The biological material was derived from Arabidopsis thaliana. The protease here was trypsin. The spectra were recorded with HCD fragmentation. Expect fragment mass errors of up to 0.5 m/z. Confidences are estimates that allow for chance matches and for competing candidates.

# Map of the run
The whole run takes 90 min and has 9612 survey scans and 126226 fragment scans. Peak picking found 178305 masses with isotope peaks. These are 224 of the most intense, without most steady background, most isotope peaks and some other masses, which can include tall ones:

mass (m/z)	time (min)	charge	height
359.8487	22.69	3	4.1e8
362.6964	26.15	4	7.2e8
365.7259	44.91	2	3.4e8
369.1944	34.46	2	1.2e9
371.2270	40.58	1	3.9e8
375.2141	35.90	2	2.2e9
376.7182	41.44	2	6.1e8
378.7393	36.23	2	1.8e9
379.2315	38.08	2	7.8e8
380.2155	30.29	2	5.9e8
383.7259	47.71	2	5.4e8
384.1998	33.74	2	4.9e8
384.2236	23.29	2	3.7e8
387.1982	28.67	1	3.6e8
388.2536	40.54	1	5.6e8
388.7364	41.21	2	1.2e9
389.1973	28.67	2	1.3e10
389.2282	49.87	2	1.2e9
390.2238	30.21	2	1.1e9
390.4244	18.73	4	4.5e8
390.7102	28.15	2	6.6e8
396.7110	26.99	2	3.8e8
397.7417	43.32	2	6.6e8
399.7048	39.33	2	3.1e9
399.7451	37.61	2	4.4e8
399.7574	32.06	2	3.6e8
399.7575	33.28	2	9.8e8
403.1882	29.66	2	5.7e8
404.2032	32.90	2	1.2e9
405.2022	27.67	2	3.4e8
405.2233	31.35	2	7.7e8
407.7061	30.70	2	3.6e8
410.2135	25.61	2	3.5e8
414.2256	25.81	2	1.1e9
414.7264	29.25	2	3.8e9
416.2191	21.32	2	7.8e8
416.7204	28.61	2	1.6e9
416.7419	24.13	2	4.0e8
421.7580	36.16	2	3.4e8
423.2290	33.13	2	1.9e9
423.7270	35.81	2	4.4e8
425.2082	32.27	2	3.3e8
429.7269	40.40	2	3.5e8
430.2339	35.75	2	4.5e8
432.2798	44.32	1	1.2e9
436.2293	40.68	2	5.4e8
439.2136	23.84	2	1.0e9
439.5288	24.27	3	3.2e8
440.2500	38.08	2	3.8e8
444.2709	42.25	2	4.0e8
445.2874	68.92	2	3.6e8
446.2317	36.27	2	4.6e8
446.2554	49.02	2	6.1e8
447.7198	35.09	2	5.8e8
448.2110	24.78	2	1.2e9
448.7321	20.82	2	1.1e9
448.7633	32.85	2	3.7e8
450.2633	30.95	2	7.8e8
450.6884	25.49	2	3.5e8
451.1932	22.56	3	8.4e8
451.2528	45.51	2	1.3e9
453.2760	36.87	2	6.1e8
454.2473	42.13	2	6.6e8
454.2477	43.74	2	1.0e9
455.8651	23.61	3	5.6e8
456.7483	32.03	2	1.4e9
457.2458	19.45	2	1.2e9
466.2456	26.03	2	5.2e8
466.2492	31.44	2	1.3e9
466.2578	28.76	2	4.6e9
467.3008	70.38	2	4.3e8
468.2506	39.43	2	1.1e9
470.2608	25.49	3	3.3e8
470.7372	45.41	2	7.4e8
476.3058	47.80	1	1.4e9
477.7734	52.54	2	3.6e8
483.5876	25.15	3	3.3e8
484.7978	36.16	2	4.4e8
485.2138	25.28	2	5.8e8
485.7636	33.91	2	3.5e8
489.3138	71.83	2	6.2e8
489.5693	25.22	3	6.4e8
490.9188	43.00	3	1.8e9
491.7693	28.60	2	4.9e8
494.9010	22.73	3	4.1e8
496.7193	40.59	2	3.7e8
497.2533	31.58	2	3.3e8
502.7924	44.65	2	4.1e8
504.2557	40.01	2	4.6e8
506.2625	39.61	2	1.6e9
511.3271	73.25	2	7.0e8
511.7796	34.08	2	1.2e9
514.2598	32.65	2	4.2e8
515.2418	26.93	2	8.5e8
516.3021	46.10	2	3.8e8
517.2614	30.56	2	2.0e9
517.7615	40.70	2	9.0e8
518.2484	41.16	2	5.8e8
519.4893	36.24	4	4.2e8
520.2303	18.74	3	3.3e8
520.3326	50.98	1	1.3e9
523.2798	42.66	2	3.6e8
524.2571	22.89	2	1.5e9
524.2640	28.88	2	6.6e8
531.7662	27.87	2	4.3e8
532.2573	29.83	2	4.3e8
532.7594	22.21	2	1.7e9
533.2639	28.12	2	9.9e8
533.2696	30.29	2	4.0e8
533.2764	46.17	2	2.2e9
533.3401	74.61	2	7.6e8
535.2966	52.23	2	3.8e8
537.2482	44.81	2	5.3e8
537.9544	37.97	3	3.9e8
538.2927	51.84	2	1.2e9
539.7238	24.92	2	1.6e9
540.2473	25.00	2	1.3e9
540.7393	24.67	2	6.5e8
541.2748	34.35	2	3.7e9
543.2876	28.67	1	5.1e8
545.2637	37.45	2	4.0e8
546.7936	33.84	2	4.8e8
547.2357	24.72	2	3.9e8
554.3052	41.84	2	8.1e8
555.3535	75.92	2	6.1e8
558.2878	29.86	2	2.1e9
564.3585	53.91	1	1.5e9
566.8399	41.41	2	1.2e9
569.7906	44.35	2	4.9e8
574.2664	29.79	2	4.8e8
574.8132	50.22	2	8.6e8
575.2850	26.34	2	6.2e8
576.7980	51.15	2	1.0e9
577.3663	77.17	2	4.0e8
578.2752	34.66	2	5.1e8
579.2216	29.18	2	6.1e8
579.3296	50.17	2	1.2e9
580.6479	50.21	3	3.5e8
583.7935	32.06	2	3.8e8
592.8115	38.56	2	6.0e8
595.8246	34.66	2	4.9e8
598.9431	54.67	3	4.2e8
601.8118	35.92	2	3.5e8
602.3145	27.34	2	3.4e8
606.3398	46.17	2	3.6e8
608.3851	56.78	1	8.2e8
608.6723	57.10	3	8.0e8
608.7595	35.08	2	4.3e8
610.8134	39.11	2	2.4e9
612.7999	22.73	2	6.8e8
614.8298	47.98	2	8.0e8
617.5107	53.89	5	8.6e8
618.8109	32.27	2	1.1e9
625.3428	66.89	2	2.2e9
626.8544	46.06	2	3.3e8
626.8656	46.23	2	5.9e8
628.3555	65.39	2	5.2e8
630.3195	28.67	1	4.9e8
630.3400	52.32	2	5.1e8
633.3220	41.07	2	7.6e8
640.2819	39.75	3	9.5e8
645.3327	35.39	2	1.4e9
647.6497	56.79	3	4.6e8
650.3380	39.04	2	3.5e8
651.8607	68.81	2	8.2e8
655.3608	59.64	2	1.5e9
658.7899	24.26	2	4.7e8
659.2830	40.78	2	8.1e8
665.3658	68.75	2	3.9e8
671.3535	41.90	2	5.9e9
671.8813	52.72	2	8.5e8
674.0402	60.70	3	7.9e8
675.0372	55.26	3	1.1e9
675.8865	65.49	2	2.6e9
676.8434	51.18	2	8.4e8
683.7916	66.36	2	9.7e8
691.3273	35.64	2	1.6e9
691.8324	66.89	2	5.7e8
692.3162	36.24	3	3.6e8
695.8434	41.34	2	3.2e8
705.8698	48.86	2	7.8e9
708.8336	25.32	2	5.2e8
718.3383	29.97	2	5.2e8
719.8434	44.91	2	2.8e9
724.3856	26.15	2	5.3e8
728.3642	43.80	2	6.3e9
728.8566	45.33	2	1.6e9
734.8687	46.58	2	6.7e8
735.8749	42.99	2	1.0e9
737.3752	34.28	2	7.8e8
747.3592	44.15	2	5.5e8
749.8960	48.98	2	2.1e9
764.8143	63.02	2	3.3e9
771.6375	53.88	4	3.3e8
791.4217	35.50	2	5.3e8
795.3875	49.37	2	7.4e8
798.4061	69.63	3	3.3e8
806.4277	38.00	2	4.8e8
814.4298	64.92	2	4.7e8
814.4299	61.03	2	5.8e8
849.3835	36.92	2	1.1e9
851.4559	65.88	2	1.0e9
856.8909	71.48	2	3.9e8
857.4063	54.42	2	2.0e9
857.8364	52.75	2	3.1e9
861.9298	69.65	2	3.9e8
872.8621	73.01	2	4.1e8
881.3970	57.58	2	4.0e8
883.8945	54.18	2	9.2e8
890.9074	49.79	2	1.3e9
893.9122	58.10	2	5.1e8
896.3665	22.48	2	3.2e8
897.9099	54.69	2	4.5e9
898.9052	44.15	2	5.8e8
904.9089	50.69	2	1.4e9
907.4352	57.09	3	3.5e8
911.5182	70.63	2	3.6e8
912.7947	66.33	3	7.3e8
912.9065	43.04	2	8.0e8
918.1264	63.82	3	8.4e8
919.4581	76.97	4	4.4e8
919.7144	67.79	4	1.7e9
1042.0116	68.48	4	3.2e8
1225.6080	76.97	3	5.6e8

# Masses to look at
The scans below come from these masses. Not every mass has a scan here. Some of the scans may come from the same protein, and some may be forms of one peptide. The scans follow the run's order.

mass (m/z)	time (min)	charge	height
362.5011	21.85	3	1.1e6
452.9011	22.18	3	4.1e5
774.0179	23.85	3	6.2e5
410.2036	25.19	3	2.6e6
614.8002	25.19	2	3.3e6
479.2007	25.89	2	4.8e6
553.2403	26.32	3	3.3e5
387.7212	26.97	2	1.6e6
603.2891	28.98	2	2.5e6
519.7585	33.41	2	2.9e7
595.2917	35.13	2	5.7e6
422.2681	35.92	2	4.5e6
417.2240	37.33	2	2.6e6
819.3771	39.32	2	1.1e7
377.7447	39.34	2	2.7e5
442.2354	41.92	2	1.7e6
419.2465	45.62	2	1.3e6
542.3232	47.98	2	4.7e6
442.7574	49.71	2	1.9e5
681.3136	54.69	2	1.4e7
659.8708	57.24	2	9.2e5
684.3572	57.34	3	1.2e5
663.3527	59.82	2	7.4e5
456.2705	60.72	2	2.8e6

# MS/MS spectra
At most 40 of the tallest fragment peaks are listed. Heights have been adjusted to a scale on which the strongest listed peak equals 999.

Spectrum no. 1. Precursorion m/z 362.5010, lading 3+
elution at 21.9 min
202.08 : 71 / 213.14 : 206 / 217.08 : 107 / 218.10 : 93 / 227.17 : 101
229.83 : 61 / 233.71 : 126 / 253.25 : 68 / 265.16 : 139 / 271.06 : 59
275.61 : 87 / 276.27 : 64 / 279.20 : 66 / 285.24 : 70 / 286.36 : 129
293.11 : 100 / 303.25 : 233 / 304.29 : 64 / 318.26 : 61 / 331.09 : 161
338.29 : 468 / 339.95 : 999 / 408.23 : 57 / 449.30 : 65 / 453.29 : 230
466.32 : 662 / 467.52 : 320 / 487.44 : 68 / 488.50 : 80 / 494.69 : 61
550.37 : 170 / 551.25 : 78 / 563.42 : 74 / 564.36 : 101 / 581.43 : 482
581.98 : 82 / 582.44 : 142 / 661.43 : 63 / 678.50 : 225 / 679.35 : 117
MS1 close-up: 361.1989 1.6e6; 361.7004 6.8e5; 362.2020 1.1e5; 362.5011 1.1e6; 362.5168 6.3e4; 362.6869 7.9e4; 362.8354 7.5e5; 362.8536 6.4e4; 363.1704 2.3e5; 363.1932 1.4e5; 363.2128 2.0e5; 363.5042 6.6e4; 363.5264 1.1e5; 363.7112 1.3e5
Peptide: YEDPDYRK 99%
From: RING-type E3 ubiquitin transferase (AT9943_LOCUS12894, A0A7G2ERR4)
Fragment annotation:
| m/z | ion |
|---|---|
| 227.17 | y5^3 |
| 233.71 | y3^2 |
| 253.25 | b4^2 |
| 265.16 | a2 |
| 285.24 | y2-H2O |
| 293.11 | b2 |
| 303.25 | y2 |
| 339.95 | y5^2 |
| 408.23 | b3 |
| 449.30 | y3-NH3 |
| 466.32 | y3 |
| 564.36 | y4-NH3 |
| 581.43 | y4 |
| 678.50 | y5 |
| 679.35 | y5 13C |

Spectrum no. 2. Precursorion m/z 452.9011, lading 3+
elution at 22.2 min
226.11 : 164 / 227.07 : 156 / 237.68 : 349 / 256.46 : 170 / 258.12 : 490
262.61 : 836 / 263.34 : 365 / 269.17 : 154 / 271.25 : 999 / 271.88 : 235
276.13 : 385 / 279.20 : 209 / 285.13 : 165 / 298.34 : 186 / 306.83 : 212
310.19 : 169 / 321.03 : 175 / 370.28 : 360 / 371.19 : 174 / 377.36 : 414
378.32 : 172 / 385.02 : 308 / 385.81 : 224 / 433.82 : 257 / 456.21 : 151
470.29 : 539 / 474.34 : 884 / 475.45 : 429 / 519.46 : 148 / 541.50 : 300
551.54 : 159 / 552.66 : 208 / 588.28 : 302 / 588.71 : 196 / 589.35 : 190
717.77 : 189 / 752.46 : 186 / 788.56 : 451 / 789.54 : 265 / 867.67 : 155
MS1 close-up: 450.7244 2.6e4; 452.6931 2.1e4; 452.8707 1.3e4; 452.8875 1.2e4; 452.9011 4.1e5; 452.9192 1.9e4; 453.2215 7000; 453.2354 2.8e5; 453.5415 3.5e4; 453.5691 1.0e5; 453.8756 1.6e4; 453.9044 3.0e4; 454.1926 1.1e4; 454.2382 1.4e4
Peptide: KFHGVAENPTEK 99%
From: Pyrrolidone-carboxylate peptidase (AN1_LOCUS4820, A0A654EUU9)
Fragment annotation:
| m/z | ion |
|---|---|
| 237.68 | y4^2 |
| 276.13 | y2 or b2 |
| 321.03 | b6^2 |
| 377.36 | y3 |
| 470.29 | b4 |
| 474.34 | y4 |
| 541.50 | y10^2 or b10^2 |
| 588.28 | y5 |
| 788.56 | y7 |
| 789.54 | y7 13C |

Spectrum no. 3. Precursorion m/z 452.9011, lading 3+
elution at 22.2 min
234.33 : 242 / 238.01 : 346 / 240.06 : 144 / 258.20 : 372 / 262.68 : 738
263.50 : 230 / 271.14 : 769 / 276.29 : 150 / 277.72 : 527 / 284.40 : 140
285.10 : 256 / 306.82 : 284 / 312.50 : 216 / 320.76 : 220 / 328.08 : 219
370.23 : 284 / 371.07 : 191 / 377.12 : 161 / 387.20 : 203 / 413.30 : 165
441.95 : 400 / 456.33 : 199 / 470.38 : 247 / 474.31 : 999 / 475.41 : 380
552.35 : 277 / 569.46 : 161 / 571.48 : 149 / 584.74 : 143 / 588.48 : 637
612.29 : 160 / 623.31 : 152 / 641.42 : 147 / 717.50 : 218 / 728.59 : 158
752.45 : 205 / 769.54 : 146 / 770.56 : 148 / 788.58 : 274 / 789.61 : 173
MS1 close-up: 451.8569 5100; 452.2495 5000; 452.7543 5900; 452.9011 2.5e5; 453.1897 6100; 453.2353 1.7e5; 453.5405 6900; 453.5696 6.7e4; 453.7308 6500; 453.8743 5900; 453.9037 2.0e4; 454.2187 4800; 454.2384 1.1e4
Same precursor as scan 2 and at about the same time. Recurring here: scan 2's b4, b6^2, y4, y4^2, y5 and y7.
Peptide: KFHGVAENPTEK 99%
From: Pyrrolidone-carboxylate peptidase (AN1_LOCUS4820, A0A654EUU9)
Fragment annotation:
| m/z | ion |
|---|---|
| 238.01 | y4^2 |
| 276.29 | y2 or b2 |
| 320.76 | b6^2 |
| 413.30 | b3 |
| 456.33 | y4-H2O |
| 470.38 | b4 |
| 474.31 | y4 |
| 475.41 | y4 13C |
| 569.46 | b5 |
| 588.48 | y5 |
| 717.50 | y6 |
| 769.54 | b7 |
| 788.58 | y7 |
| 789.61 | y7 13C |

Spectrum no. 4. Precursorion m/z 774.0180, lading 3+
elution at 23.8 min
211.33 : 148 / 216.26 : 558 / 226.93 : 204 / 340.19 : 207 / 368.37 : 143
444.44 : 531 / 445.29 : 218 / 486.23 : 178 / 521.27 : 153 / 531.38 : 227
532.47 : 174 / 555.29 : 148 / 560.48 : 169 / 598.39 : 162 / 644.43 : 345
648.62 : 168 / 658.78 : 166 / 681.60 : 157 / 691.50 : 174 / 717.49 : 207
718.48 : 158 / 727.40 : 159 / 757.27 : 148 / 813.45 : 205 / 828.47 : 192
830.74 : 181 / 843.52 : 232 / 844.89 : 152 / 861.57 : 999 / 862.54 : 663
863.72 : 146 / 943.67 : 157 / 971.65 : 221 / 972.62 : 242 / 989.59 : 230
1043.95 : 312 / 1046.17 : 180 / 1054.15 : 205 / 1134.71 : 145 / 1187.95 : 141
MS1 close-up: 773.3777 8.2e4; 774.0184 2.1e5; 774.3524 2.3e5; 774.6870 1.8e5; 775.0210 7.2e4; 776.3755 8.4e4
Peptide: SKPIEEEETGSGSQSGGESPEAK 99%
From: hypothetical protein (AT9943_LOCUS3133, A0A7G2E0N8)
Fragment annotation:
| m/z | ion |
|---|---|
| 216.26 | b2 |
| 444.44 | y4 |
| 445.29 | y4 13C |
| 531.38 | y5 |
| 717.49 | y7 |
| 813.45 | b7 |
| 843.52 | y9-H2O |
| 861.57 | y9 |
| 862.54 | y9 13C |
| 971.65 | y10-H2O |
| 972.62 | y10-NH3 |
| 989.59 | y10 |

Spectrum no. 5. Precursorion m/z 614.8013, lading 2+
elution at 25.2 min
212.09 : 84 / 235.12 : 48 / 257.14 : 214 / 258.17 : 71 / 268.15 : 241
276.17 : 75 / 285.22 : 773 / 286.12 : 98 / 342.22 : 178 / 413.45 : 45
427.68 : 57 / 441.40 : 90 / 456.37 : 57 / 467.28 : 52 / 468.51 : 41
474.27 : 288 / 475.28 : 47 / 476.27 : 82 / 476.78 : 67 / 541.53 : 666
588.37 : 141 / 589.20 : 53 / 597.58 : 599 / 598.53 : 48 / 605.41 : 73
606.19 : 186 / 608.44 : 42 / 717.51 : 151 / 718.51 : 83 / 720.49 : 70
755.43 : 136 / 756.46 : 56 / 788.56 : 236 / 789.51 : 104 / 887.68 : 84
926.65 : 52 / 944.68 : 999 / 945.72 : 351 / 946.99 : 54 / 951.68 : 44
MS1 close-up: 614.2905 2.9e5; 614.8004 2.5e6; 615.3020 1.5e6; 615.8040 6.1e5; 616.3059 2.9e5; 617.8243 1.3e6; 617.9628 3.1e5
Relative to scan 2, this peptide measures about 128.09 Da lighter. Recurring here: that scan's y4, y5 and y7. Shifted by that mass: that scan's b4 to 342.22 (b3 here).
Peptide: FHGVAENPTEK 99%
From: Pyrrolidone-carboxylate peptidase (AN1_LOCUS4820, A0A654EUU9)
Fragment annotation:
| m/z | ion |
|---|---|
| 257.14 | a2 |
| 276.17 | y2 |
| 285.22 | b2 |
| 342.22 | b3 |
| 413.45 | a4 |
| 441.40 | b4 |
| 456.37 | y4-H2O |
| 474.27 | y4 |
| 475.28 | y4 13C |
| 541.53 | y10^2 |
| 588.37 | y5 |
| 589.20 | y5 13C |
| 606.19 | parent-H2O^2 |
| 717.51 | y6 |
| 718.51 | y6 13C |
| 755.43 | b7 |
| 756.46 | b7 13C |
| 788.56 | y7 |
| 789.51 | y7 13C |
| 887.68 | y8 |
| 926.65 | y9-H2O |
| 944.68 | y9 |
| 945.72 | y9 13C |

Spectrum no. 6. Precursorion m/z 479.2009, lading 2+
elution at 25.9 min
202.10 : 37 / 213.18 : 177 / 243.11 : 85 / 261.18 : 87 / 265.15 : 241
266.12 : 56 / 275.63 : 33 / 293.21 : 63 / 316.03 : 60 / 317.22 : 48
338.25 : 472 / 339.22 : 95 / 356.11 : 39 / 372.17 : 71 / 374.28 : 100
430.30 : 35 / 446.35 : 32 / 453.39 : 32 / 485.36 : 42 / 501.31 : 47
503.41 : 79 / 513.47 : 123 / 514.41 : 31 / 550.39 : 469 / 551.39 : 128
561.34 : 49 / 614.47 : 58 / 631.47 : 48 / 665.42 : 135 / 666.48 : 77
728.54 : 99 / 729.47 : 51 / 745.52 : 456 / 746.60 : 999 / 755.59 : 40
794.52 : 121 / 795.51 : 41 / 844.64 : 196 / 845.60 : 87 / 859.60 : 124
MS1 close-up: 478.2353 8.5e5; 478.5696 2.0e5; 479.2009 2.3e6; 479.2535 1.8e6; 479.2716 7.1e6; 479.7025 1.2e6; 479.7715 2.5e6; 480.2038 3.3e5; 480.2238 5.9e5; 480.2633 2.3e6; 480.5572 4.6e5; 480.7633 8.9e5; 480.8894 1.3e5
Against scan 1, the neutral mass is about 128.09 Da lighter. Shared peaks include scan 1's b2. Shifted by that mass: that scan's y3 to 338.25 (y2 here), y4 to 453.39 (y3 here), y5 to 550.39 (y4 here).
Peptide: YEDPDYR 98%
From: RING-type E3 ubiquitin transferase (AT9943_LOCUS12894, A0A7G2ERR4)
Fragment annotation:
| m/z | ion |
|---|---|
| 265.15 | a2 |
| 293.21 | b2 |
| 338.25 | y2 |
| 453.39 | y3 |
| 550.39 | y4 |
| 551.39 | y4 13C |
| 665.42 | y5 |
| 666.48 | y5 13C |
| 794.52 | y6 |
| 795.51 | y6 13C |

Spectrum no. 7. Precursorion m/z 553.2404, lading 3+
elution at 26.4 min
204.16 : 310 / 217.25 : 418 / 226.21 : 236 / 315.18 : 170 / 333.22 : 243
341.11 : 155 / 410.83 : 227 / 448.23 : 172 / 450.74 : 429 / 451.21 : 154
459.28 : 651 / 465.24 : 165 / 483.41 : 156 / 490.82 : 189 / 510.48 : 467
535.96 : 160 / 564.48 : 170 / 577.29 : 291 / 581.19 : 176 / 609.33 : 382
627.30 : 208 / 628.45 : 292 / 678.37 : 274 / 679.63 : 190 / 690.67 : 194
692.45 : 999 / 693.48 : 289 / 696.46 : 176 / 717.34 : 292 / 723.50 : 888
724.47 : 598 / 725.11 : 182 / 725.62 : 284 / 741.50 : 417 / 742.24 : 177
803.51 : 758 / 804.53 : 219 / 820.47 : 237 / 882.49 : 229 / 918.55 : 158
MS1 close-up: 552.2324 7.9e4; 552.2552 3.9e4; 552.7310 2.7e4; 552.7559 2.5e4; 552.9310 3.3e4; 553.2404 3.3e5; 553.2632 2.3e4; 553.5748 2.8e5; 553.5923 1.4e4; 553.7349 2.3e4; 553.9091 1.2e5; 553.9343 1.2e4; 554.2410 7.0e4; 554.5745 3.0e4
Peptide: EFNHVNPQDEDEGK 99%
From: Peptidyl-prolyl cis-trans isomerase PASTICCINO1 (PAS1, Q7DMA9)
Fragment annotation:
| m/z | ion |
|---|---|
| 204.16 | y2 |
| 315.18 | y3-H2O |
| 333.22 | y3 |
| 410.83 | y7^2 or b7-H2O^2 |
| 448.23 | y4 |
| 459.28 | y8^2 |
| 510.48 | y13^3 |
| 577.29 | y5 |
| 609.33 | b5-H2O |
| 627.30 | b5 |
| 692.45 | y6 |
| 693.48 | y6 13C |
| 741.50 | b6 |
| 820.47 | y7 |

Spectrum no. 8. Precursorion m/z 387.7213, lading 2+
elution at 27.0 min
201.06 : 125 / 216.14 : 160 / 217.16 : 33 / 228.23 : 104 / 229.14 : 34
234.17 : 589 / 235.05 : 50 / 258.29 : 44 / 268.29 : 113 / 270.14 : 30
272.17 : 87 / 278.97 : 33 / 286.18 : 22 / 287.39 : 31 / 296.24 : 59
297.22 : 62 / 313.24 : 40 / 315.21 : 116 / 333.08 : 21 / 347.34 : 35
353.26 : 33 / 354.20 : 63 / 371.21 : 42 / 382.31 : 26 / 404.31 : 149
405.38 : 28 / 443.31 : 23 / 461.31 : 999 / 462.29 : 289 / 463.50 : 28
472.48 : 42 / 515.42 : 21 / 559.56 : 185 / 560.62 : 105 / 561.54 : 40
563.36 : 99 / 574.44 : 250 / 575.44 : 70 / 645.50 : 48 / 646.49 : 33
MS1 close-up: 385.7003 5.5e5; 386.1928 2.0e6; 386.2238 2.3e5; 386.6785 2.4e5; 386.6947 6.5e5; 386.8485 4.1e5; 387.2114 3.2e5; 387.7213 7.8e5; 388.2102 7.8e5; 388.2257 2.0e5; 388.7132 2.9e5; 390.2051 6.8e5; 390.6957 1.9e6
Peptide: EAIGGISK 99%
From: UDP-sugar pyrophosphorylase (USP, Q9C5I1)
Fragment annotation:
| m/z | ion |
|---|---|
| 201.06 | b2 |
| 216.14 | y2-H2O |
| 234.17 | y2 |
| 286.18 | a3 |
| 296.24 | b3-H2O |
| 347.34 | y3 |
| 353.26 | b4-H2O |
| 371.21 | b4 |
| 404.31 | y4 |
| 405.38 | y4 13C |
| 443.31 | y5-H2O |
| 461.31 | y5 |
| 462.29 | y5 13C |
| 574.44 | y6 |
| 575.44 | y6 13C |
| 645.50 | y7 |

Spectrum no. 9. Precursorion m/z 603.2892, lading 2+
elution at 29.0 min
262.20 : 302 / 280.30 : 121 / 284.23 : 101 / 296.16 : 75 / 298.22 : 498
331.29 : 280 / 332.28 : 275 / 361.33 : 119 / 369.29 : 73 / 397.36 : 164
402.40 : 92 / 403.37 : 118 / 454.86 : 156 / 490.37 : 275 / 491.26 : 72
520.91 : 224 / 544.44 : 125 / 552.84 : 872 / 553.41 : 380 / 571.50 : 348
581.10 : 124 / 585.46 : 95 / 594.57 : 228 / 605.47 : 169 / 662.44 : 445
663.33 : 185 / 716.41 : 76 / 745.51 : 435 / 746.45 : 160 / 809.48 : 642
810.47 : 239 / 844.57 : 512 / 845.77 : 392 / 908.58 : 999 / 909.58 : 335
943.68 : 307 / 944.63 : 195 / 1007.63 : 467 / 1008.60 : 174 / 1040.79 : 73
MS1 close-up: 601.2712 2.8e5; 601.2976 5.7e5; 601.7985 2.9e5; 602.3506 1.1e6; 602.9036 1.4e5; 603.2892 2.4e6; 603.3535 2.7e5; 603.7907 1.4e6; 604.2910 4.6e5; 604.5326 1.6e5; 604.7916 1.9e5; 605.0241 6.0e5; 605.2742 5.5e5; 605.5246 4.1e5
Peptide: TPVVM[Oxidation]GDEVDK 99%
From: T-complex protein 1 subunit zeta 2 (CCT6B, Q8L7N0)
Fragment annotation:
| m/z | ion |
|---|---|
| 262.20 | y2 |
| 280.30 | b3-H2O |
| 298.22 | b3 |
| 361.33 | y3 |
| 369.29 | a4 |
| 397.36 | b4 |
| 454.86 | y8^2 |
| 490.37 | y4 |
| 491.26 | y4 13C |
| 544.44 | b5 |
| 552.84 | y10^2 |
| 594.57 | parent-H2O^2 |
| 605.47 | y5 |
| 662.44 | y6 |
| 663.33 | y6 13C |
| 716.41 | b7 |
| 809.48 | y7 |
| 810.47 | y7 13C |
| 908.58 | y8 |
| 909.58 | y8 13C |
| 1007.63 | y9 |
| 1008.60 | y9 13C |

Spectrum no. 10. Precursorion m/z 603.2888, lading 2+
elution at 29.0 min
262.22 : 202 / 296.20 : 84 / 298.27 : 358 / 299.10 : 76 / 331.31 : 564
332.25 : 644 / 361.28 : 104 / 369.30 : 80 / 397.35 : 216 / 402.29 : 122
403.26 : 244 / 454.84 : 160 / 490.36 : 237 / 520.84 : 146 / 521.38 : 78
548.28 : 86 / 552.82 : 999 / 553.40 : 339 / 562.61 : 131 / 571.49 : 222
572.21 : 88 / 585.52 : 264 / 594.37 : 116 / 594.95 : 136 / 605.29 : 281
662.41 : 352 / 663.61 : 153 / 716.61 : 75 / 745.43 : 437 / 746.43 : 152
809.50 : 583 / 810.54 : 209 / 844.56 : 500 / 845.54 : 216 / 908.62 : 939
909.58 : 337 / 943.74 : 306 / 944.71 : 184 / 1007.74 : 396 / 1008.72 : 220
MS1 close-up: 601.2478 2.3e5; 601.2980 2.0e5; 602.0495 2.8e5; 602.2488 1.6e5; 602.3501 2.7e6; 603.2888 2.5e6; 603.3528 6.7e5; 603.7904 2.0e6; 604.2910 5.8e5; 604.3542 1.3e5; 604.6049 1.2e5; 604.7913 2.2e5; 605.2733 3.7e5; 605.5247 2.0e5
The same precursor as scan 9 and at about the same time. Recurring here: scan 9's y4, y5, y6, y7, y8, y8^2, y9 and y10^2.
Peptide: TPVVM[Oxidation]GDEVDK 99%
From: T-complex protein 1 subunit zeta 2 (CCT6B, Q8L7N0)
Fragment annotation:
| m/z | ion |
|---|---|
| 262.22 | y2 |
| 298.27 | b3 |
| 361.28 | y3 |
| 369.30 | a4 |
| 397.35 | b4 |
| 454.84 | y8^2 |
| 490.36 | y4 |
| 552.82 | y10^2 |
| 594.37 | parent-H2O^2 |
| 605.29 | y5 |
| 662.41 | y6 |
| 663.61 | y6 13C |
| 716.61 | b7 |
| 809.50 | y7 |
| 810.54 | y7 13C |
| 908.62 | y8 |
| 909.58 | y8 13C |
| 1007.74 | y9 |
| 1008.72 | y9 13C |

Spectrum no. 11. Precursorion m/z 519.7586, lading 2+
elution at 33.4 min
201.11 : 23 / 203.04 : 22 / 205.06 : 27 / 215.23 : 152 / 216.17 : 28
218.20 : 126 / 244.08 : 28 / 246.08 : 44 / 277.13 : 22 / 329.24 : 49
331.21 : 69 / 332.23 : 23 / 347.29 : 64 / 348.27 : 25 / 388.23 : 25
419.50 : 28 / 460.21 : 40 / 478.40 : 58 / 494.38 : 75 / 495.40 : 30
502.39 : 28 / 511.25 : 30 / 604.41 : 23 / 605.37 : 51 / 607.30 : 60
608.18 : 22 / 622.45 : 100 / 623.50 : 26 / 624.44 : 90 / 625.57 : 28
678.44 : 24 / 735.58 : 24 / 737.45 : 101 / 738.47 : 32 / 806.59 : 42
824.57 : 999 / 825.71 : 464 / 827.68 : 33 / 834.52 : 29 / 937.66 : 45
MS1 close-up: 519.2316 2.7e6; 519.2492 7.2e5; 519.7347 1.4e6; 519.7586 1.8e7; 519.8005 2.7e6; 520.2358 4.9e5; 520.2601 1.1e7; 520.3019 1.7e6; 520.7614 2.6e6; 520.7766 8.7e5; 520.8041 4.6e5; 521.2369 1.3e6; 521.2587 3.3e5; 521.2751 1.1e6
Peptide: TLSDQFEAK 99%
From: Large ribosomal subunit protein eL19x (RPL19A, Q9SRX2) (or a close relative)
Fragment annotation:
| m/z | ion |
|---|---|
| 215.23 | b2 |
| 218.20 | y2 |
| 329.24 | y3-H2O |
| 347.29 | y3 |
| 494.38 | y4 |
| 495.40 | y4 13C |
| 604.41 | y5-H2O |
| 605.37 | y5-NH3 |
| 622.45 | y5 |
| 623.50 | y5 13C |
| 737.45 | y6 |
| 738.47 | y6 13C |
| 824.57 | y7 |
| 825.71 | y7 13C |
| 937.66 | y8 |

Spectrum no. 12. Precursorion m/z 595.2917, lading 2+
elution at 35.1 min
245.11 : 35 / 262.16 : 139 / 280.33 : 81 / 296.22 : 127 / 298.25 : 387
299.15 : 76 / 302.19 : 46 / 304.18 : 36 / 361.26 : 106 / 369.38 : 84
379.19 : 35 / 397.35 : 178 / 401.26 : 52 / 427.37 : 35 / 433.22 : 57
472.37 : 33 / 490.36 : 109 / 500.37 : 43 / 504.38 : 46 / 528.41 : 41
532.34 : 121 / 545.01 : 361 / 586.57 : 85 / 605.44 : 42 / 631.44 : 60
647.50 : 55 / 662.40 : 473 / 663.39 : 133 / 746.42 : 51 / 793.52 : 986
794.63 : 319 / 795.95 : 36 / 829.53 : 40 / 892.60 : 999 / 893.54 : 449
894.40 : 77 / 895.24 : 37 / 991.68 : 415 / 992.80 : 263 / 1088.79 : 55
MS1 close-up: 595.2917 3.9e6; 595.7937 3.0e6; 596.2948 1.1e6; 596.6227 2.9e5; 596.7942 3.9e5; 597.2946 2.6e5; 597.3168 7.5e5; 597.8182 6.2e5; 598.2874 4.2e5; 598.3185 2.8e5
Relative to scan 10, this peptide measures about 15.99 Da lighter. Recurring here: scan 10's b3, b4, y2, y3, y4, y5 and y6. Shifted by that mass, divided by the ion's charge: that scan's y7 to 793.52, y8 to 892.60, y9 to 991.68, y10^2 to 545.01.
Peptide: TPVVMGDEVDK 99%
From: T-complex protein 1 subunit zeta 2 (CCT6B, Q8L7N0)
Fragment annotation:
| m/z | ion |
|---|---|
| 245.11 | y2-NH3 |
| 262.16 | y2 |
| 280.33 | b3-H2O |
| 298.25 | b3 |
| 361.26 | y3 |
| 369.38 | a4 |
| 379.19 | b4-H2O |
| 397.35 | b4 |
| 472.37 | y4-H2O |
| 490.36 | y4 |
| 500.37 | a5 |
| 528.41 | b5 |
| 545.01 | y10^2 |
| 586.57 | parent-H2O^2 |
| 605.44 | y5 |
| 662.40 | y6 |
| 663.39 | y6 13C |
| 793.52 | y7 |
| 794.63 | y7 13C |
| 829.53 | b8 |
| 892.60 | y8 |
| 893.54 | y8 13C |
| 991.68 | y9 |
| 992.80 | y9 13C |
| 1088.79 | y10 |

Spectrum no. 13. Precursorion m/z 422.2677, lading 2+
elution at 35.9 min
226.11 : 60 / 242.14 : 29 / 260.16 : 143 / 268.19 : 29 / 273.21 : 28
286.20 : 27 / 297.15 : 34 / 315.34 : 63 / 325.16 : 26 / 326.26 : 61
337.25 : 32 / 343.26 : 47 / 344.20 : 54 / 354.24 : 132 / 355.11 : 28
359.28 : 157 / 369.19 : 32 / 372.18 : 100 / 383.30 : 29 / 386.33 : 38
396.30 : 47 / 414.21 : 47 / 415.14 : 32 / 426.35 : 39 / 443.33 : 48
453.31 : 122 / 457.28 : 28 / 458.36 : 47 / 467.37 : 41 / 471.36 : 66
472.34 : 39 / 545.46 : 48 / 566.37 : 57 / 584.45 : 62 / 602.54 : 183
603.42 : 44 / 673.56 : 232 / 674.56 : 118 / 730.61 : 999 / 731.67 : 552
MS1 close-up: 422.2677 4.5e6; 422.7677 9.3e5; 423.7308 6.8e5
Peptide: IGAGSVVLK 99%
From: Serine acetyltransferase 3, mitochondrial (SAT3, Q39218)
Fragment annotation:
| m/z | ion |
|---|---|
| 260.16 | y2 |
| 359.28 | y3 |
| 386.33 | b5 |
| 458.36 | y4 |
| 467.37 | b6-H2O |
| 545.46 | y5 |
| 566.37 | b7-H2O |
| 602.54 | y6 |
| 603.42 | y6 13C |
| 673.56 | y7 |
| 674.56 | y7 13C |
| 730.61 | y8 |
| 731.67 | y8 13C |

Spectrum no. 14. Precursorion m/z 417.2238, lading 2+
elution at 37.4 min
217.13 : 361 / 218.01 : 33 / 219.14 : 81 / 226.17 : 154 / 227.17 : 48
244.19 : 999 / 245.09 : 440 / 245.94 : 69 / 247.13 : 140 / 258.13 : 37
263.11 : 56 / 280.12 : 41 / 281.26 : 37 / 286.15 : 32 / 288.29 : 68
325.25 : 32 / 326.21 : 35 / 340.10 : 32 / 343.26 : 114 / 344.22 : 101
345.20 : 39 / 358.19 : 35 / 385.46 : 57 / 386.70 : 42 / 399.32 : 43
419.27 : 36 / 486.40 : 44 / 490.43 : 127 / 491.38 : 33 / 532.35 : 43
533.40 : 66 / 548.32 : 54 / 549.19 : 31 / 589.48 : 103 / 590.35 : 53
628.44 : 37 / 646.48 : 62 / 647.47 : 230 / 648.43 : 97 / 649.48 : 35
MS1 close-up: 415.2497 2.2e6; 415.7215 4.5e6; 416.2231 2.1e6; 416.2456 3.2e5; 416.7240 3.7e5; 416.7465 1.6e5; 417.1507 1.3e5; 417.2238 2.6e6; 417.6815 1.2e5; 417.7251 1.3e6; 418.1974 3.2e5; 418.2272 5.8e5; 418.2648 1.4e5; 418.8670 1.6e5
Peptide: DEVFVPK 95%
From: Delta(12)-fatty-acid desaturase (FAD2, P46313)
Fragment annotation:
| m/z | ion |
|---|---|
| 217.13 | a2 |
| 226.17 | y2-H2O |
| 244.19 | y2 |
| 325.25 | y3-H2O |
| 343.26 | y3 |
| 344.22 | b3 |
| 490.43 | y4 |
| 589.48 | y5 |
| 590.35 | b5 |

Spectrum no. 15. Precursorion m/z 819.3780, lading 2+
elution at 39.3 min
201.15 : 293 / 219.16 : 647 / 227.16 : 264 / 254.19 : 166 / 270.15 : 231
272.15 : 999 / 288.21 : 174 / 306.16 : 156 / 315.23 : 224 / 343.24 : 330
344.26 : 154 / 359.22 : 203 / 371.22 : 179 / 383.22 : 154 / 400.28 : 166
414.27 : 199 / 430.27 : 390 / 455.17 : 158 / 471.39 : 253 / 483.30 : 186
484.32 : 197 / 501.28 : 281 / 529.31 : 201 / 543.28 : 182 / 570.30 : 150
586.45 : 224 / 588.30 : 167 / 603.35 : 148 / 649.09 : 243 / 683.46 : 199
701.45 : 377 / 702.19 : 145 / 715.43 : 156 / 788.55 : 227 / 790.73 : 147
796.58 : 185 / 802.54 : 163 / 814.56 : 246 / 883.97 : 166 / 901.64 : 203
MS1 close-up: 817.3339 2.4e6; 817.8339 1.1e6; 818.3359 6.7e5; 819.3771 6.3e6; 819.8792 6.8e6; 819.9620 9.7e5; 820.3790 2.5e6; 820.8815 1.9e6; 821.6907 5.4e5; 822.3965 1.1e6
Peptide: TAVAQDDISGDGTTSTV 99%
From: T-complex protein 1 subunit zeta 2 (CCT6B, Q8L7N0) (or a close relative)
Fragment annotation:
| m/z | ion |
|---|---|
| 201.15 | y2-H2O |
| 219.16 | y2 |
| 254.19 | b3-H2O |
| 272.15 | b3 |
| 288.21 | y3-H2O |
| 306.16 | y3 |
| 315.23 | a4 |
| 343.24 | b4 |
| 471.39 | b5 |
| 586.45 | b6 |
| 683.46 | b7-H2O |
| 701.45 | b7 |
| 796.58 | b8-H2O |
| 814.56 | b8 |
| 901.64 | b9 |

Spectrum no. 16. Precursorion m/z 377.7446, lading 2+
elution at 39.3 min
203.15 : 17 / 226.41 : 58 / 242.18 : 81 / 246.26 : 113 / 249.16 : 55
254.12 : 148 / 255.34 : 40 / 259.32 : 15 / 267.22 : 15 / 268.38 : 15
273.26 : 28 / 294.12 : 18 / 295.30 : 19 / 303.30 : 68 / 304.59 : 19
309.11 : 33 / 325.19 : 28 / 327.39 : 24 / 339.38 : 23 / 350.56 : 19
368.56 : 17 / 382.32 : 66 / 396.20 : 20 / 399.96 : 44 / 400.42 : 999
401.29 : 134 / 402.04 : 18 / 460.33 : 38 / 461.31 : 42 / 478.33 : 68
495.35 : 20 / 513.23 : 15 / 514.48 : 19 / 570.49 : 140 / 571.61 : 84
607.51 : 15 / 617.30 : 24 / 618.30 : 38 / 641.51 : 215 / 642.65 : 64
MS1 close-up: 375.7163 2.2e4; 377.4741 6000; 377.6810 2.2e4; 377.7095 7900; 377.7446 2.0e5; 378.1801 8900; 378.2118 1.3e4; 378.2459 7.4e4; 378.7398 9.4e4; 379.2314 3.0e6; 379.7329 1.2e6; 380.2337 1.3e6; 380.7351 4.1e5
Peptide: LAGIPGVK 99%
From: hypothetical protein (AT9943_LOCUS18173, A0A7G2F849)
Fragment annotation:
| m/z | ion |
|---|---|
| 242.18 | b3 |
| 246.26 | y2 |
| 303.30 | y3 |
| 327.39 | a4 |
| 382.32 | y4-H2O |
| 400.42 | y4 |
| 401.29 | y4 13C |
| 570.49 | y6 |
| 641.51 | y7 |
| 642.65 | y7 13C |

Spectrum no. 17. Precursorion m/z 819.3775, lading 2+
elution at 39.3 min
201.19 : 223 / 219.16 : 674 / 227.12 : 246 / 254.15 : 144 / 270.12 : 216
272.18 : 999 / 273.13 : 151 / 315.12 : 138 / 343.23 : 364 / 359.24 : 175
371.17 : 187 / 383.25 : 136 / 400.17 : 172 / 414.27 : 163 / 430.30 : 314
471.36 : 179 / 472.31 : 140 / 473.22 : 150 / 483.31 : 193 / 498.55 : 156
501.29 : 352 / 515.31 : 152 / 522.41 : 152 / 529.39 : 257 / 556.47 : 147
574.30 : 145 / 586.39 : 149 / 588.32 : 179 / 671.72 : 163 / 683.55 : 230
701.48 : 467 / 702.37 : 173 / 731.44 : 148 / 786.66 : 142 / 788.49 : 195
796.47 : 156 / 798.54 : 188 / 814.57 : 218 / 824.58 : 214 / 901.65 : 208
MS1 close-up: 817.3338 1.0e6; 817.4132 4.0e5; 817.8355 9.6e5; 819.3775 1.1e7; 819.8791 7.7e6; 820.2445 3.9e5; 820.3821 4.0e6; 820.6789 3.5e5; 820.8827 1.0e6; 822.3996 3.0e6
Same precursor as scan 15 and at about the same time. The peaks in common include scan 15's b3, b4, b5, b6, b7, b8, b9 and y2.
Peptide: TAVAQDDISGDGTTSTV 99%
From: T-complex protein 1 subunit zeta 2 (CCT6B, Q8L7N0) (or a close relative)
Fragment annotation:
| m/z | ion |
|---|---|
| 201.19 | y2-H2O |
| 219.16 | y2 |
| 254.15 | b3-H2O |
| 272.18 | b3 |
| 343.23 | b4 |
| 471.36 | b5 |
| 586.39 | b6 |
| 683.55 | b7-H2O |
| 701.48 | b7 |
| 702.37 | b7 13C |
| 796.47 | b8-H2O |
| 814.57 | b8 |
| 824.58 | y9 |
| 901.65 | b9 |

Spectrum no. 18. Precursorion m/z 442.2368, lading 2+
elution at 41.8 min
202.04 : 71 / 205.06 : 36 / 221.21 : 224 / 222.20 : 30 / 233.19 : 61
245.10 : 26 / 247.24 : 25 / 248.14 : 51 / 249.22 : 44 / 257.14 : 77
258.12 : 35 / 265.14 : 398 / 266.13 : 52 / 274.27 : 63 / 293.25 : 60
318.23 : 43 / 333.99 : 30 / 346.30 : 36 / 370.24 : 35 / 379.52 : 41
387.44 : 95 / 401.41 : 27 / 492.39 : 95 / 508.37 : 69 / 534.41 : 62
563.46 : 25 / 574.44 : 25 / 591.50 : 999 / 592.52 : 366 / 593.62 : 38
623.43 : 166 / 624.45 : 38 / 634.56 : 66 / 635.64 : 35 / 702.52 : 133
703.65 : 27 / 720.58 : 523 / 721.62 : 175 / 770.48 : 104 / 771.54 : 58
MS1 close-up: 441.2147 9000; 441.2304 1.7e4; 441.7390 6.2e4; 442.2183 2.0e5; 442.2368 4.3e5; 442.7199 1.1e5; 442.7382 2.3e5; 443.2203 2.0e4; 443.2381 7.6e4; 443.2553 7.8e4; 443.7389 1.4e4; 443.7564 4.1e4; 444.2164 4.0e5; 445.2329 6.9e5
Peptide: YEGFIVR 99%
From: tRNA uridine 5-carboxymethylaminomethyl modification enzyme C-terminal subdomain domain-containing protein (AXX17_At2g08580, A0A178VS88)
Fragment annotation:
| m/z | ion |
|---|---|
| 265.14 | a2 |
| 274.27 | y2 |
| 293.25 | b2 |
| 387.44 | y3 |
| 534.41 | y4 |
| 574.44 | y5-NH3 |
| 591.50 | y5 |
| 592.52 | y5 13C |
| 702.52 | y6-H2O |
| 703.65 | y6-H2O 13C |
| 720.58 | y6 |
| 721.62 | y6 13C |

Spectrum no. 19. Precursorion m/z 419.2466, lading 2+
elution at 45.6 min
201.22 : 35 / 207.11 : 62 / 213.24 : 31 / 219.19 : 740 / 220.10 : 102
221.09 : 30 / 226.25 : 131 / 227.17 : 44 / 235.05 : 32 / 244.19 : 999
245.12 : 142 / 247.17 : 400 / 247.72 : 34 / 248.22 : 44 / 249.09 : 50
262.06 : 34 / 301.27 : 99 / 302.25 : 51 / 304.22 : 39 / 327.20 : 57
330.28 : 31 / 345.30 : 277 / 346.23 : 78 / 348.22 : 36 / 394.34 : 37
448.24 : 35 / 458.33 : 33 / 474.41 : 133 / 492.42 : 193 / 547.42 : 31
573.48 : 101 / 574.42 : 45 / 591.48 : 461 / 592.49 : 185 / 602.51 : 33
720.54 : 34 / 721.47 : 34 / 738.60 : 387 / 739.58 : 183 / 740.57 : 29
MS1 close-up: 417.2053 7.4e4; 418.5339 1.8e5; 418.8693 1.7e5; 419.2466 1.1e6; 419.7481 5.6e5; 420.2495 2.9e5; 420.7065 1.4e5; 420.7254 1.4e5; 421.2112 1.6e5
Peptide: VFVFTPK 99%
From: Putative GTP diphosphokinase RSH1, chloroplastic (RSH1, F4JHA2)
Fragment annotation:
| m/z | ion |
|---|---|
| 219.19 | a2 |
| 226.25 | y2-H2O |
| 244.19 | y2 |
| 247.17 | b2 |
| 327.20 | y3-H2O |
| 345.30 | y3 |
| 474.41 | y4-H2O |
| 492.42 | y4 |
| 573.48 | y5-H2O |
| 591.48 | y5 |
| 592.49 | y5 13C |
| 720.54 | y6-H2O |
| 738.60 | y6 |
| 739.58 | y6 13C |

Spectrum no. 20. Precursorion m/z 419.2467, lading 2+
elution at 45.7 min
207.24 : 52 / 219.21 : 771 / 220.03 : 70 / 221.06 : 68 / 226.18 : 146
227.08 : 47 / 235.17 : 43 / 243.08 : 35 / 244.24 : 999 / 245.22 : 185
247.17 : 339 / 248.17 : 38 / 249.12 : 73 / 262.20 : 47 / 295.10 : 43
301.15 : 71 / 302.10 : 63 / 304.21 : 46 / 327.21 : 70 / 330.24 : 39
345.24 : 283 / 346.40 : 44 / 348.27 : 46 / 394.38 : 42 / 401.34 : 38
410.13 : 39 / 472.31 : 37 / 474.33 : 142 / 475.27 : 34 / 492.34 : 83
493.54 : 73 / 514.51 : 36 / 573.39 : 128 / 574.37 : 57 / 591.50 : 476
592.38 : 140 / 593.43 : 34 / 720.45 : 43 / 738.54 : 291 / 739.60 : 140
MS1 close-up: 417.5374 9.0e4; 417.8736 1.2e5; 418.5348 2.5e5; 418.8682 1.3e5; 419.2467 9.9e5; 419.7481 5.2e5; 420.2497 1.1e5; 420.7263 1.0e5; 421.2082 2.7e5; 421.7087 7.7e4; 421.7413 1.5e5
The same precursor as scan 19 and at about the same time. Recurring here: that scan's b2, y2, y3, y4, y5 and y6.
Peptide: VFVFTPK 99%
From: Putative GTP diphosphokinase RSH1, chloroplastic (RSH1, F4JHA2)
Fragment annotation:
| m/z | ion |
|---|---|
| 219.21 | a2 |
| 226.18 | y2-H2O |
| 244.24 | y2 |
| 247.17 | b2 |
| 327.21 | y3-H2O |
| 345.24 | y3 |
| 474.33 | y4-H2O |
| 492.34 | y4 |
| 573.39 | y5-H2O |
| 591.50 | y5 |
| 592.38 | y5 13C |
| 720.45 | y6-H2O |
| 738.54 | y6 |
| 739.60 | y6 13C |

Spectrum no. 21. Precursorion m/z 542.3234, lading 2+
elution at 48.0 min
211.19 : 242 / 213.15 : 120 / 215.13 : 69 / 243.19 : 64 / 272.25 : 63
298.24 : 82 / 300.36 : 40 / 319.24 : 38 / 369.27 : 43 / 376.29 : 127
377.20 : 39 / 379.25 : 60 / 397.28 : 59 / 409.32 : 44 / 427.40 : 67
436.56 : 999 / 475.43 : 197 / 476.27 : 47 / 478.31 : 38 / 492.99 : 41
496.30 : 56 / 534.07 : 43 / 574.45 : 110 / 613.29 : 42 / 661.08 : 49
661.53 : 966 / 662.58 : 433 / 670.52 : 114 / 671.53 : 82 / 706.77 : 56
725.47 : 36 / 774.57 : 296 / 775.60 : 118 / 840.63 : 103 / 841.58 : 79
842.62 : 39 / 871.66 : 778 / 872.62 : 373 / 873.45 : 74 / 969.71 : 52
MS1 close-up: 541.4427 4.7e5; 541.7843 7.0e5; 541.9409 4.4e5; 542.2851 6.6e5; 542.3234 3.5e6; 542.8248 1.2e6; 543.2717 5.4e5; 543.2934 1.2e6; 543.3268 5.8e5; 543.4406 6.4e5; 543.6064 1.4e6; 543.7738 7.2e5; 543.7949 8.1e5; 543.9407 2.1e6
Peptide: VLPISVVGGDK 99%
From: hypothetical protein (AT9943_LOCUS3133, A0A7G2E0N8)
Fragment annotation:
| m/z | ion |
|---|---|
| 213.15 | b2 |
| 319.24 | y3 |
| 376.29 | y4 |
| 377.20 | y4 13C |
| 427.40 | y9-H2O^2 |
| 436.56 | y9^2 |
| 475.43 | y5 |
| 476.27 | y5 13C |
| 492.99 | y10^2 |
| 574.45 | y6 |
| 661.53 | y7 |
| 662.58 | y7 13C |
| 774.57 | y8 |
| 775.60 | y8 13C |
| 871.66 | y9 |
| 872.62 | y9 13C |

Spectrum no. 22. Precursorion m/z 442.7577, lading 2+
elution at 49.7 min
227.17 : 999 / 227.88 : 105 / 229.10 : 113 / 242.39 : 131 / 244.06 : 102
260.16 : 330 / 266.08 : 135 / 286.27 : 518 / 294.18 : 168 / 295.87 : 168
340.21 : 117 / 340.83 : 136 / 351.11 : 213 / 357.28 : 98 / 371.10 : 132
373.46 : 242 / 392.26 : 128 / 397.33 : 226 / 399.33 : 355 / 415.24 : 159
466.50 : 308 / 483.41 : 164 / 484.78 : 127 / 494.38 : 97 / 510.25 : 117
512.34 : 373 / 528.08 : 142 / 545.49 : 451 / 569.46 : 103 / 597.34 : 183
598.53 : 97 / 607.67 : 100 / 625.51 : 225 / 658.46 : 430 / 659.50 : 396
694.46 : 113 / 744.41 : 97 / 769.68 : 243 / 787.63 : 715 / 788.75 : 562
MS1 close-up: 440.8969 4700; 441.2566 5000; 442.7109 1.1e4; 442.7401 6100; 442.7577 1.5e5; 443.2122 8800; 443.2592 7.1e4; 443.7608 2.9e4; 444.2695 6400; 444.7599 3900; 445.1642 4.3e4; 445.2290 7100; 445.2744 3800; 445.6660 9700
Peptide: PEIGDLLK 99%
From: Alpha-glucan phosphorylase 1 (PHS1, Q9LIB2)
Fragment annotation:
| m/z | ion |
|---|---|
| 227.17 | b2 |
| 242.39 | y2-H2O |
| 260.16 | y2 |
| 340.21 | b3 |
| 373.46 | y3 |
| 397.33 | b4 |
| 494.38 | b5-H2O |
| 512.34 | b5 |
| 545.49 | y5 |
| 625.51 | b6 |
| 658.46 | y6 |
| 787.63 | y7 |

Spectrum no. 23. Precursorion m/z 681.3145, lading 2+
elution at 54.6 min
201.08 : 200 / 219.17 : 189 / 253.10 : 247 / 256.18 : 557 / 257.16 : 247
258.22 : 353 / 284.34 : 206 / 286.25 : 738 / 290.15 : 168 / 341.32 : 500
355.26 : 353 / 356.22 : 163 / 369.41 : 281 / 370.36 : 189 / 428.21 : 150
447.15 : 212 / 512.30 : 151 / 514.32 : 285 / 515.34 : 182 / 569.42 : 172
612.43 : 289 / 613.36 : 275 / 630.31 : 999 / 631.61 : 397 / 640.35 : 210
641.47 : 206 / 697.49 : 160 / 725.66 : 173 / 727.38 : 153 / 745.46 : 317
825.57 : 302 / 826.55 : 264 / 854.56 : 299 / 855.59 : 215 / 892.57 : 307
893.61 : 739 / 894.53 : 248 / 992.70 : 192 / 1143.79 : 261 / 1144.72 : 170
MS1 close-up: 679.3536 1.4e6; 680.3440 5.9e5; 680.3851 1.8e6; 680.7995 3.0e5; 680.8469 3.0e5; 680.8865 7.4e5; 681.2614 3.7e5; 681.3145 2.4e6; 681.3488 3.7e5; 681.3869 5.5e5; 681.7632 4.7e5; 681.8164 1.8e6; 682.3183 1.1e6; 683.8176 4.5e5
Peptide: VWLDPNESSDIS 55%
From: Large ribosomal subunit protein eL19x (RPL19A, Q9SRX2), if the peptide is right
Fragment annotation:
| m/z | ion |
|---|---|
| 219.17 | y2 |
| 258.22 | a2 |
| 286.25 | b2 |
| 514.32 | b4 |
| 697.49 | a6 |
| 725.66 | b6 |
| 854.56 | b7 |
| 1143.79 | b10 |
| 1144.72 | b10 13C |

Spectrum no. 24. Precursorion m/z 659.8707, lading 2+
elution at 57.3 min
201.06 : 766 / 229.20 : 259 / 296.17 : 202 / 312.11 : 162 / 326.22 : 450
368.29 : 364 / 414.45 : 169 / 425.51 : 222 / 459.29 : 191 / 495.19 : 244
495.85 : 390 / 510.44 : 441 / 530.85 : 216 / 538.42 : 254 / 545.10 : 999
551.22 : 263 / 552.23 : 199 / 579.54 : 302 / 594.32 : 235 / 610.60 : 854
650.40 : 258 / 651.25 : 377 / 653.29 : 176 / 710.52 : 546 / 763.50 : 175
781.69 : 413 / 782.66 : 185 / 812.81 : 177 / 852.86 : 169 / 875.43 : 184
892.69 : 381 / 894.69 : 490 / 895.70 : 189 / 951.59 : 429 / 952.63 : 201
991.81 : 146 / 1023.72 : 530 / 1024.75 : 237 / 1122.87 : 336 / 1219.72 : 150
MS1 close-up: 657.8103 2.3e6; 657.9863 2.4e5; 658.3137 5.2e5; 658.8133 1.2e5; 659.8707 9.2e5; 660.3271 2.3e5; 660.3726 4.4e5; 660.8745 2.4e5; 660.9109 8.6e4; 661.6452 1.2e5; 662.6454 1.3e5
Peptide: VPVELAGGVEHVL 99%
From: Pleckstrin homology (PH) domain-containing protein (DL4605C, F4JNE2)
Fragment annotation:
| m/z | ion |
|---|---|
| 296.17 | b3 |
| 368.29 | y3 |
| 425.51 | b4 |
| 510.44 | a5 |
| 538.42 | b5 |
| 545.10 | b11^2 |
| 610.60 | y12^2 |
| 651.25 | parent-H2O^2 |
| 653.29 | y6 |
| 710.52 | y7 |
| 763.50 | y8-H2O |
| 781.69 | y8 |
| 782.66 | y8 13C |
| 894.69 | y9 |
| 895.70 | y9 13C |
| 951.59 | b10 |
| 952.63 | b10 13C |
| 1023.72 | y10 |
| 1024.75 | y10 13C |
| 1122.87 | y11 |
| 1219.72 | y12 |

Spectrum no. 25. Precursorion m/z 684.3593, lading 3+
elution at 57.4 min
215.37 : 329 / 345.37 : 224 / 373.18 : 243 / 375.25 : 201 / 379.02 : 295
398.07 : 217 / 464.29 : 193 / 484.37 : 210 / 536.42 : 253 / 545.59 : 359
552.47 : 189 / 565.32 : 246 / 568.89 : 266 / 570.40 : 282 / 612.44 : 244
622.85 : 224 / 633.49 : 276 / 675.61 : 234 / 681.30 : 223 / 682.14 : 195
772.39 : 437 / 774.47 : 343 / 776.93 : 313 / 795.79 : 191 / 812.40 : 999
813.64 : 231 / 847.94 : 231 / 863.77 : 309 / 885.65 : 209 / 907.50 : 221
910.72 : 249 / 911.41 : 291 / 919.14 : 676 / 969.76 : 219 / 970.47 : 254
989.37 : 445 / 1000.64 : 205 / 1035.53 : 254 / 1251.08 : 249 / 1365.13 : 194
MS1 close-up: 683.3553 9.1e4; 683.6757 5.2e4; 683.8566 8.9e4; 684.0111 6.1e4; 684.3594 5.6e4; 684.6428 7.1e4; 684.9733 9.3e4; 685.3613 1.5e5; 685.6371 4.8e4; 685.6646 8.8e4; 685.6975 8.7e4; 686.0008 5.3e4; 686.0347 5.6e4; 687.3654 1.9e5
Peptide: ITDVASTINHDPEIGDLLK 90%
From: Alpha-glucan phosphorylase 1 (PHS1, Q9LIB2)
Fragment annotation:
| m/z | ion |
|---|---|
| 215.37 | b2 |
| 545.59 | y5 |
| 568.89 | y10^2 or y16-H2O^3 |
| 812.40 | y15^2 |
| 919.14 | y17^2 |
| 969.76 | y18^2 |
| 1251.08 | y11 |

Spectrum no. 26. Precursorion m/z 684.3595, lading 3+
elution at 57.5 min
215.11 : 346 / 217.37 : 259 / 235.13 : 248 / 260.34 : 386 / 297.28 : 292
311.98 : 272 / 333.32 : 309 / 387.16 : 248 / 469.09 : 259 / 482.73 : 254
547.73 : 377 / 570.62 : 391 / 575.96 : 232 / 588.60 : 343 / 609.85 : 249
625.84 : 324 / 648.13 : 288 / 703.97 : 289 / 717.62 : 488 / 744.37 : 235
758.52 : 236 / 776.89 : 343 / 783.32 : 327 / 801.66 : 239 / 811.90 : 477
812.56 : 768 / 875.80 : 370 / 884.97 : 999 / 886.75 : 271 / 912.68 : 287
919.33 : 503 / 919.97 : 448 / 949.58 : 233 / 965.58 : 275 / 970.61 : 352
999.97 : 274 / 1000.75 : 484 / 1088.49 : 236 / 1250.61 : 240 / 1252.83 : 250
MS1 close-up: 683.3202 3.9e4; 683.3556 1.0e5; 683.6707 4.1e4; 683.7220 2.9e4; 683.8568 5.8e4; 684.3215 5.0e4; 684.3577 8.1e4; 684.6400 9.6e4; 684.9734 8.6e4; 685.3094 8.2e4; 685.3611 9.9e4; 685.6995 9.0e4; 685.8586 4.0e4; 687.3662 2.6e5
Peptide: ITDVASTINHDPEIGDLLK 85%
From: Alpha-glucan phosphorylase 1 (PHS1, Q9LIB2)
Fragment annotation:
| m/z | ion |
|---|---|
| 260.34 | y2 |
| 625.84 | y11^2 |
| 776.89 | y14^2 |
| 801.66 | b8 |
| 811.90 | y15^2 |
| 884.97 | y8 |
| 919.33 | y17^2 |
| 999.97 | y9 |

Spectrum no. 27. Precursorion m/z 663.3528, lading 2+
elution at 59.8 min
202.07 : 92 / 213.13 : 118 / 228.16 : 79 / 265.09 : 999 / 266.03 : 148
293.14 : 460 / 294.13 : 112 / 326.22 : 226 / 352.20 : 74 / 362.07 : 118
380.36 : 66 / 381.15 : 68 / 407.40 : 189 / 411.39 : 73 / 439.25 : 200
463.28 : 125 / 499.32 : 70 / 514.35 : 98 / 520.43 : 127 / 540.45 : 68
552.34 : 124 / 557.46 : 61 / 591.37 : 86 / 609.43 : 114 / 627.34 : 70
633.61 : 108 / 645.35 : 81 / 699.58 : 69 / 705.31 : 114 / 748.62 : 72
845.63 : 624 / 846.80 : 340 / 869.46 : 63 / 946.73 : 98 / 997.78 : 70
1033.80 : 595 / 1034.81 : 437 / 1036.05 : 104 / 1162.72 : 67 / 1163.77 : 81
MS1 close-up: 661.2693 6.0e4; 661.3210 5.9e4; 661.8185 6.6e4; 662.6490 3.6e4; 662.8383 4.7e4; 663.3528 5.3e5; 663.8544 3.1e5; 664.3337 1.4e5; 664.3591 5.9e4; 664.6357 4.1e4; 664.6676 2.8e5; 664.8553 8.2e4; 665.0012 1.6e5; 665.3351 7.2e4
Peptide: YESTPDIILFK 99%
From: ZFYVE26-like TPR repeats domain-containing protein (C24_LOCUS8816, A0A5S9X165)
Fragment annotation:
| m/z | ion |
|---|---|
| 265.09 | a2 |
| 293.14 | b2 |
| 352.20 | a3 |
| 362.07 | b3-H2O |
| 380.36 | b3 |
| 407.40 | y3 |
| 463.28 | b4-H2O |
| 520.43 | y4 |
| 633.61 | y5 |
| 748.62 | y6 |
| 845.63 | y7 |
| 846.80 | y7 13C |
| 946.73 | y8 |
| 1033.80 | y9 |
| 1034.81 | y9 13C |
| 1162.72 | y10 |

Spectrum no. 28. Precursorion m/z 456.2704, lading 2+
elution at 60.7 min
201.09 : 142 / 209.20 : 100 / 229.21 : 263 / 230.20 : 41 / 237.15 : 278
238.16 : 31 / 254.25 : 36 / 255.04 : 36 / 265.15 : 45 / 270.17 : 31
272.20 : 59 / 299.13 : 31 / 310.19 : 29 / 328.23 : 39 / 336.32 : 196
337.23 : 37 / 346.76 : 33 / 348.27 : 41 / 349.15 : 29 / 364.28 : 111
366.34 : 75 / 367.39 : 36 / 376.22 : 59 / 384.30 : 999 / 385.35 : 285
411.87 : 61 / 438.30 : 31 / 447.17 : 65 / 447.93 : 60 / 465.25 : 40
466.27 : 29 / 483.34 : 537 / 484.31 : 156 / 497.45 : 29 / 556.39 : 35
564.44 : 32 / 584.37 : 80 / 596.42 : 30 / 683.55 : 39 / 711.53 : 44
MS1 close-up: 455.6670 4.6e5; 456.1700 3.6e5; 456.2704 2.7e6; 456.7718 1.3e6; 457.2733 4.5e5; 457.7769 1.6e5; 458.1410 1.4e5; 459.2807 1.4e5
Peptide: SLFVHVPL 85%
From: Pyrrolidone-carboxylate peptidase (AN1_LOCUS4820, A0A654EUU9)
Fragment annotation:
| m/z | ion |
|---|---|
| 201.09 | b2 |
| 229.21 | y2 |
| 310.19 | y3-H2O |
| 328.23 | y3 |
| 348.27 | b3 |
| 465.25 | y4 |
| 564.44 | y5 |
| 584.37 | b5 |
| 683.55 | b6 |
| 711.53 | y6 |

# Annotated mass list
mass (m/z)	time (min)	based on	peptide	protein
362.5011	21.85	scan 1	YEDPDYRK	RING-type E3 ubiquitin transferase (A0A7G2ERR4)
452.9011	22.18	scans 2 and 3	KFHGVAENPTEK	Pyrrolidone-carboxylate peptidase (A0A654EUU9)
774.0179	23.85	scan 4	SKPIEEEETGSGSQSGGESPEAK	hypothetical protein (A0A7G2E0N8)
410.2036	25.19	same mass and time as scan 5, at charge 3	FHGVAENPTEK	Pyrrolidone-carboxylate peptidase (A0A654EUU9)
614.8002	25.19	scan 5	FHGVAENPTEK	Pyrrolidone-carboxylate peptidase (A0A654EUU9)
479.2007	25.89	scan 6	YEDPDYR	RING-type E3 ubiquitin transferase (A0A7G2ERR4)
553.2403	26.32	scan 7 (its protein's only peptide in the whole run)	EFNHVNPQDEDEGK	PAS1 (rests on one peptide)
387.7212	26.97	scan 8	EAIGGISK	USP
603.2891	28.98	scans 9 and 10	TPVVM[Oxidation]GDEVDK	CCT6B
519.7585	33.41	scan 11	TLSDQFEAK	RPL19A (or a close relative)
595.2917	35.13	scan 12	TPVVMGDEVDK	CCT6B
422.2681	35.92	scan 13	IGAGSVVLK	SAT3
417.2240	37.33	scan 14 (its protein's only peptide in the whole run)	DEVFVPK	FAD2 (rests on one peptide)
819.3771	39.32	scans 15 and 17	TAVAQDDISGDGTTSTV	CCT6B (or a close relative)
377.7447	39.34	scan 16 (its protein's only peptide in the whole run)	LAGIPGVK	hypothetical protein (A0A7G2F849) (rests on one peptide)
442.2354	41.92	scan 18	YEGFIVR	tRNA uridine 5-carboxymethylaminomethyl modification enzyme C-terminal subdomain domain-containing protein (A0A178VS88)
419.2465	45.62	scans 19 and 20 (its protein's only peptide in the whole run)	VFVFTPK	RSH1 (rests on one peptide)
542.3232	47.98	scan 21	VLPISVVGGDK	hypothetical protein (A0A7G2E0N8)
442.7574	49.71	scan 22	PEIGDLLK	PHS1
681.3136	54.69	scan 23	VWLDPNESSDIS (uncertain)	RPL19A, if the peptide is right
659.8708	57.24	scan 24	VPVELAGGVEHVL	Pleckstrin homology (PH) domain-containing protein (F4JNE2)
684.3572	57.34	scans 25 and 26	ITDVASTINHDPEIGDLLK	PHS1
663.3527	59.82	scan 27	YESTPDIILFK	ZFYVE26-like TPR repeats domain-containing protein (A0A5S9X165)
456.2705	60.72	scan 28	SLFVHVPL	Pyrrolidone-carboxylate peptidase (A0A654EUU9)

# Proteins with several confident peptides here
- Scans 1 and 6: 2 peptides of RING-type E3 ubiquitin transferase (AT9943_LOCUS12894, A0A7G2ERR4). These scans cover residues 79-86 of its 556 residues.
- Scans 2, 3, 5 and 28: 3 peptides of Pyrrolidone-carboxylate peptidase (AN1_LOCUS4820, A0A654EUU9). These scans cover residues 18-29 and 187-194 of its 219 residues.
- Scans 4 and 21: 2 peptides of hypothetical protein (AT9943_LOCUS3133, A0A7G2E0N8). These scans cover residues 28-50 and 82-92 of its 599 residues.
- Scans 9, 10, 12, 15 and 17: 2 peptides of T-complex protein 1 subunit zeta 2 (CCT6B, Q8L7N0). These scans cover residues 79-95 and 138-148 of its 535 residues. 1 of the peptides could also come from a close relative.
- Scans 22, 25 and 26: 2 peptides of Alpha-glucan phosphorylase 1 (PHS1, Q9LIB2). These scans cover residues 751-769 of its 962 residues.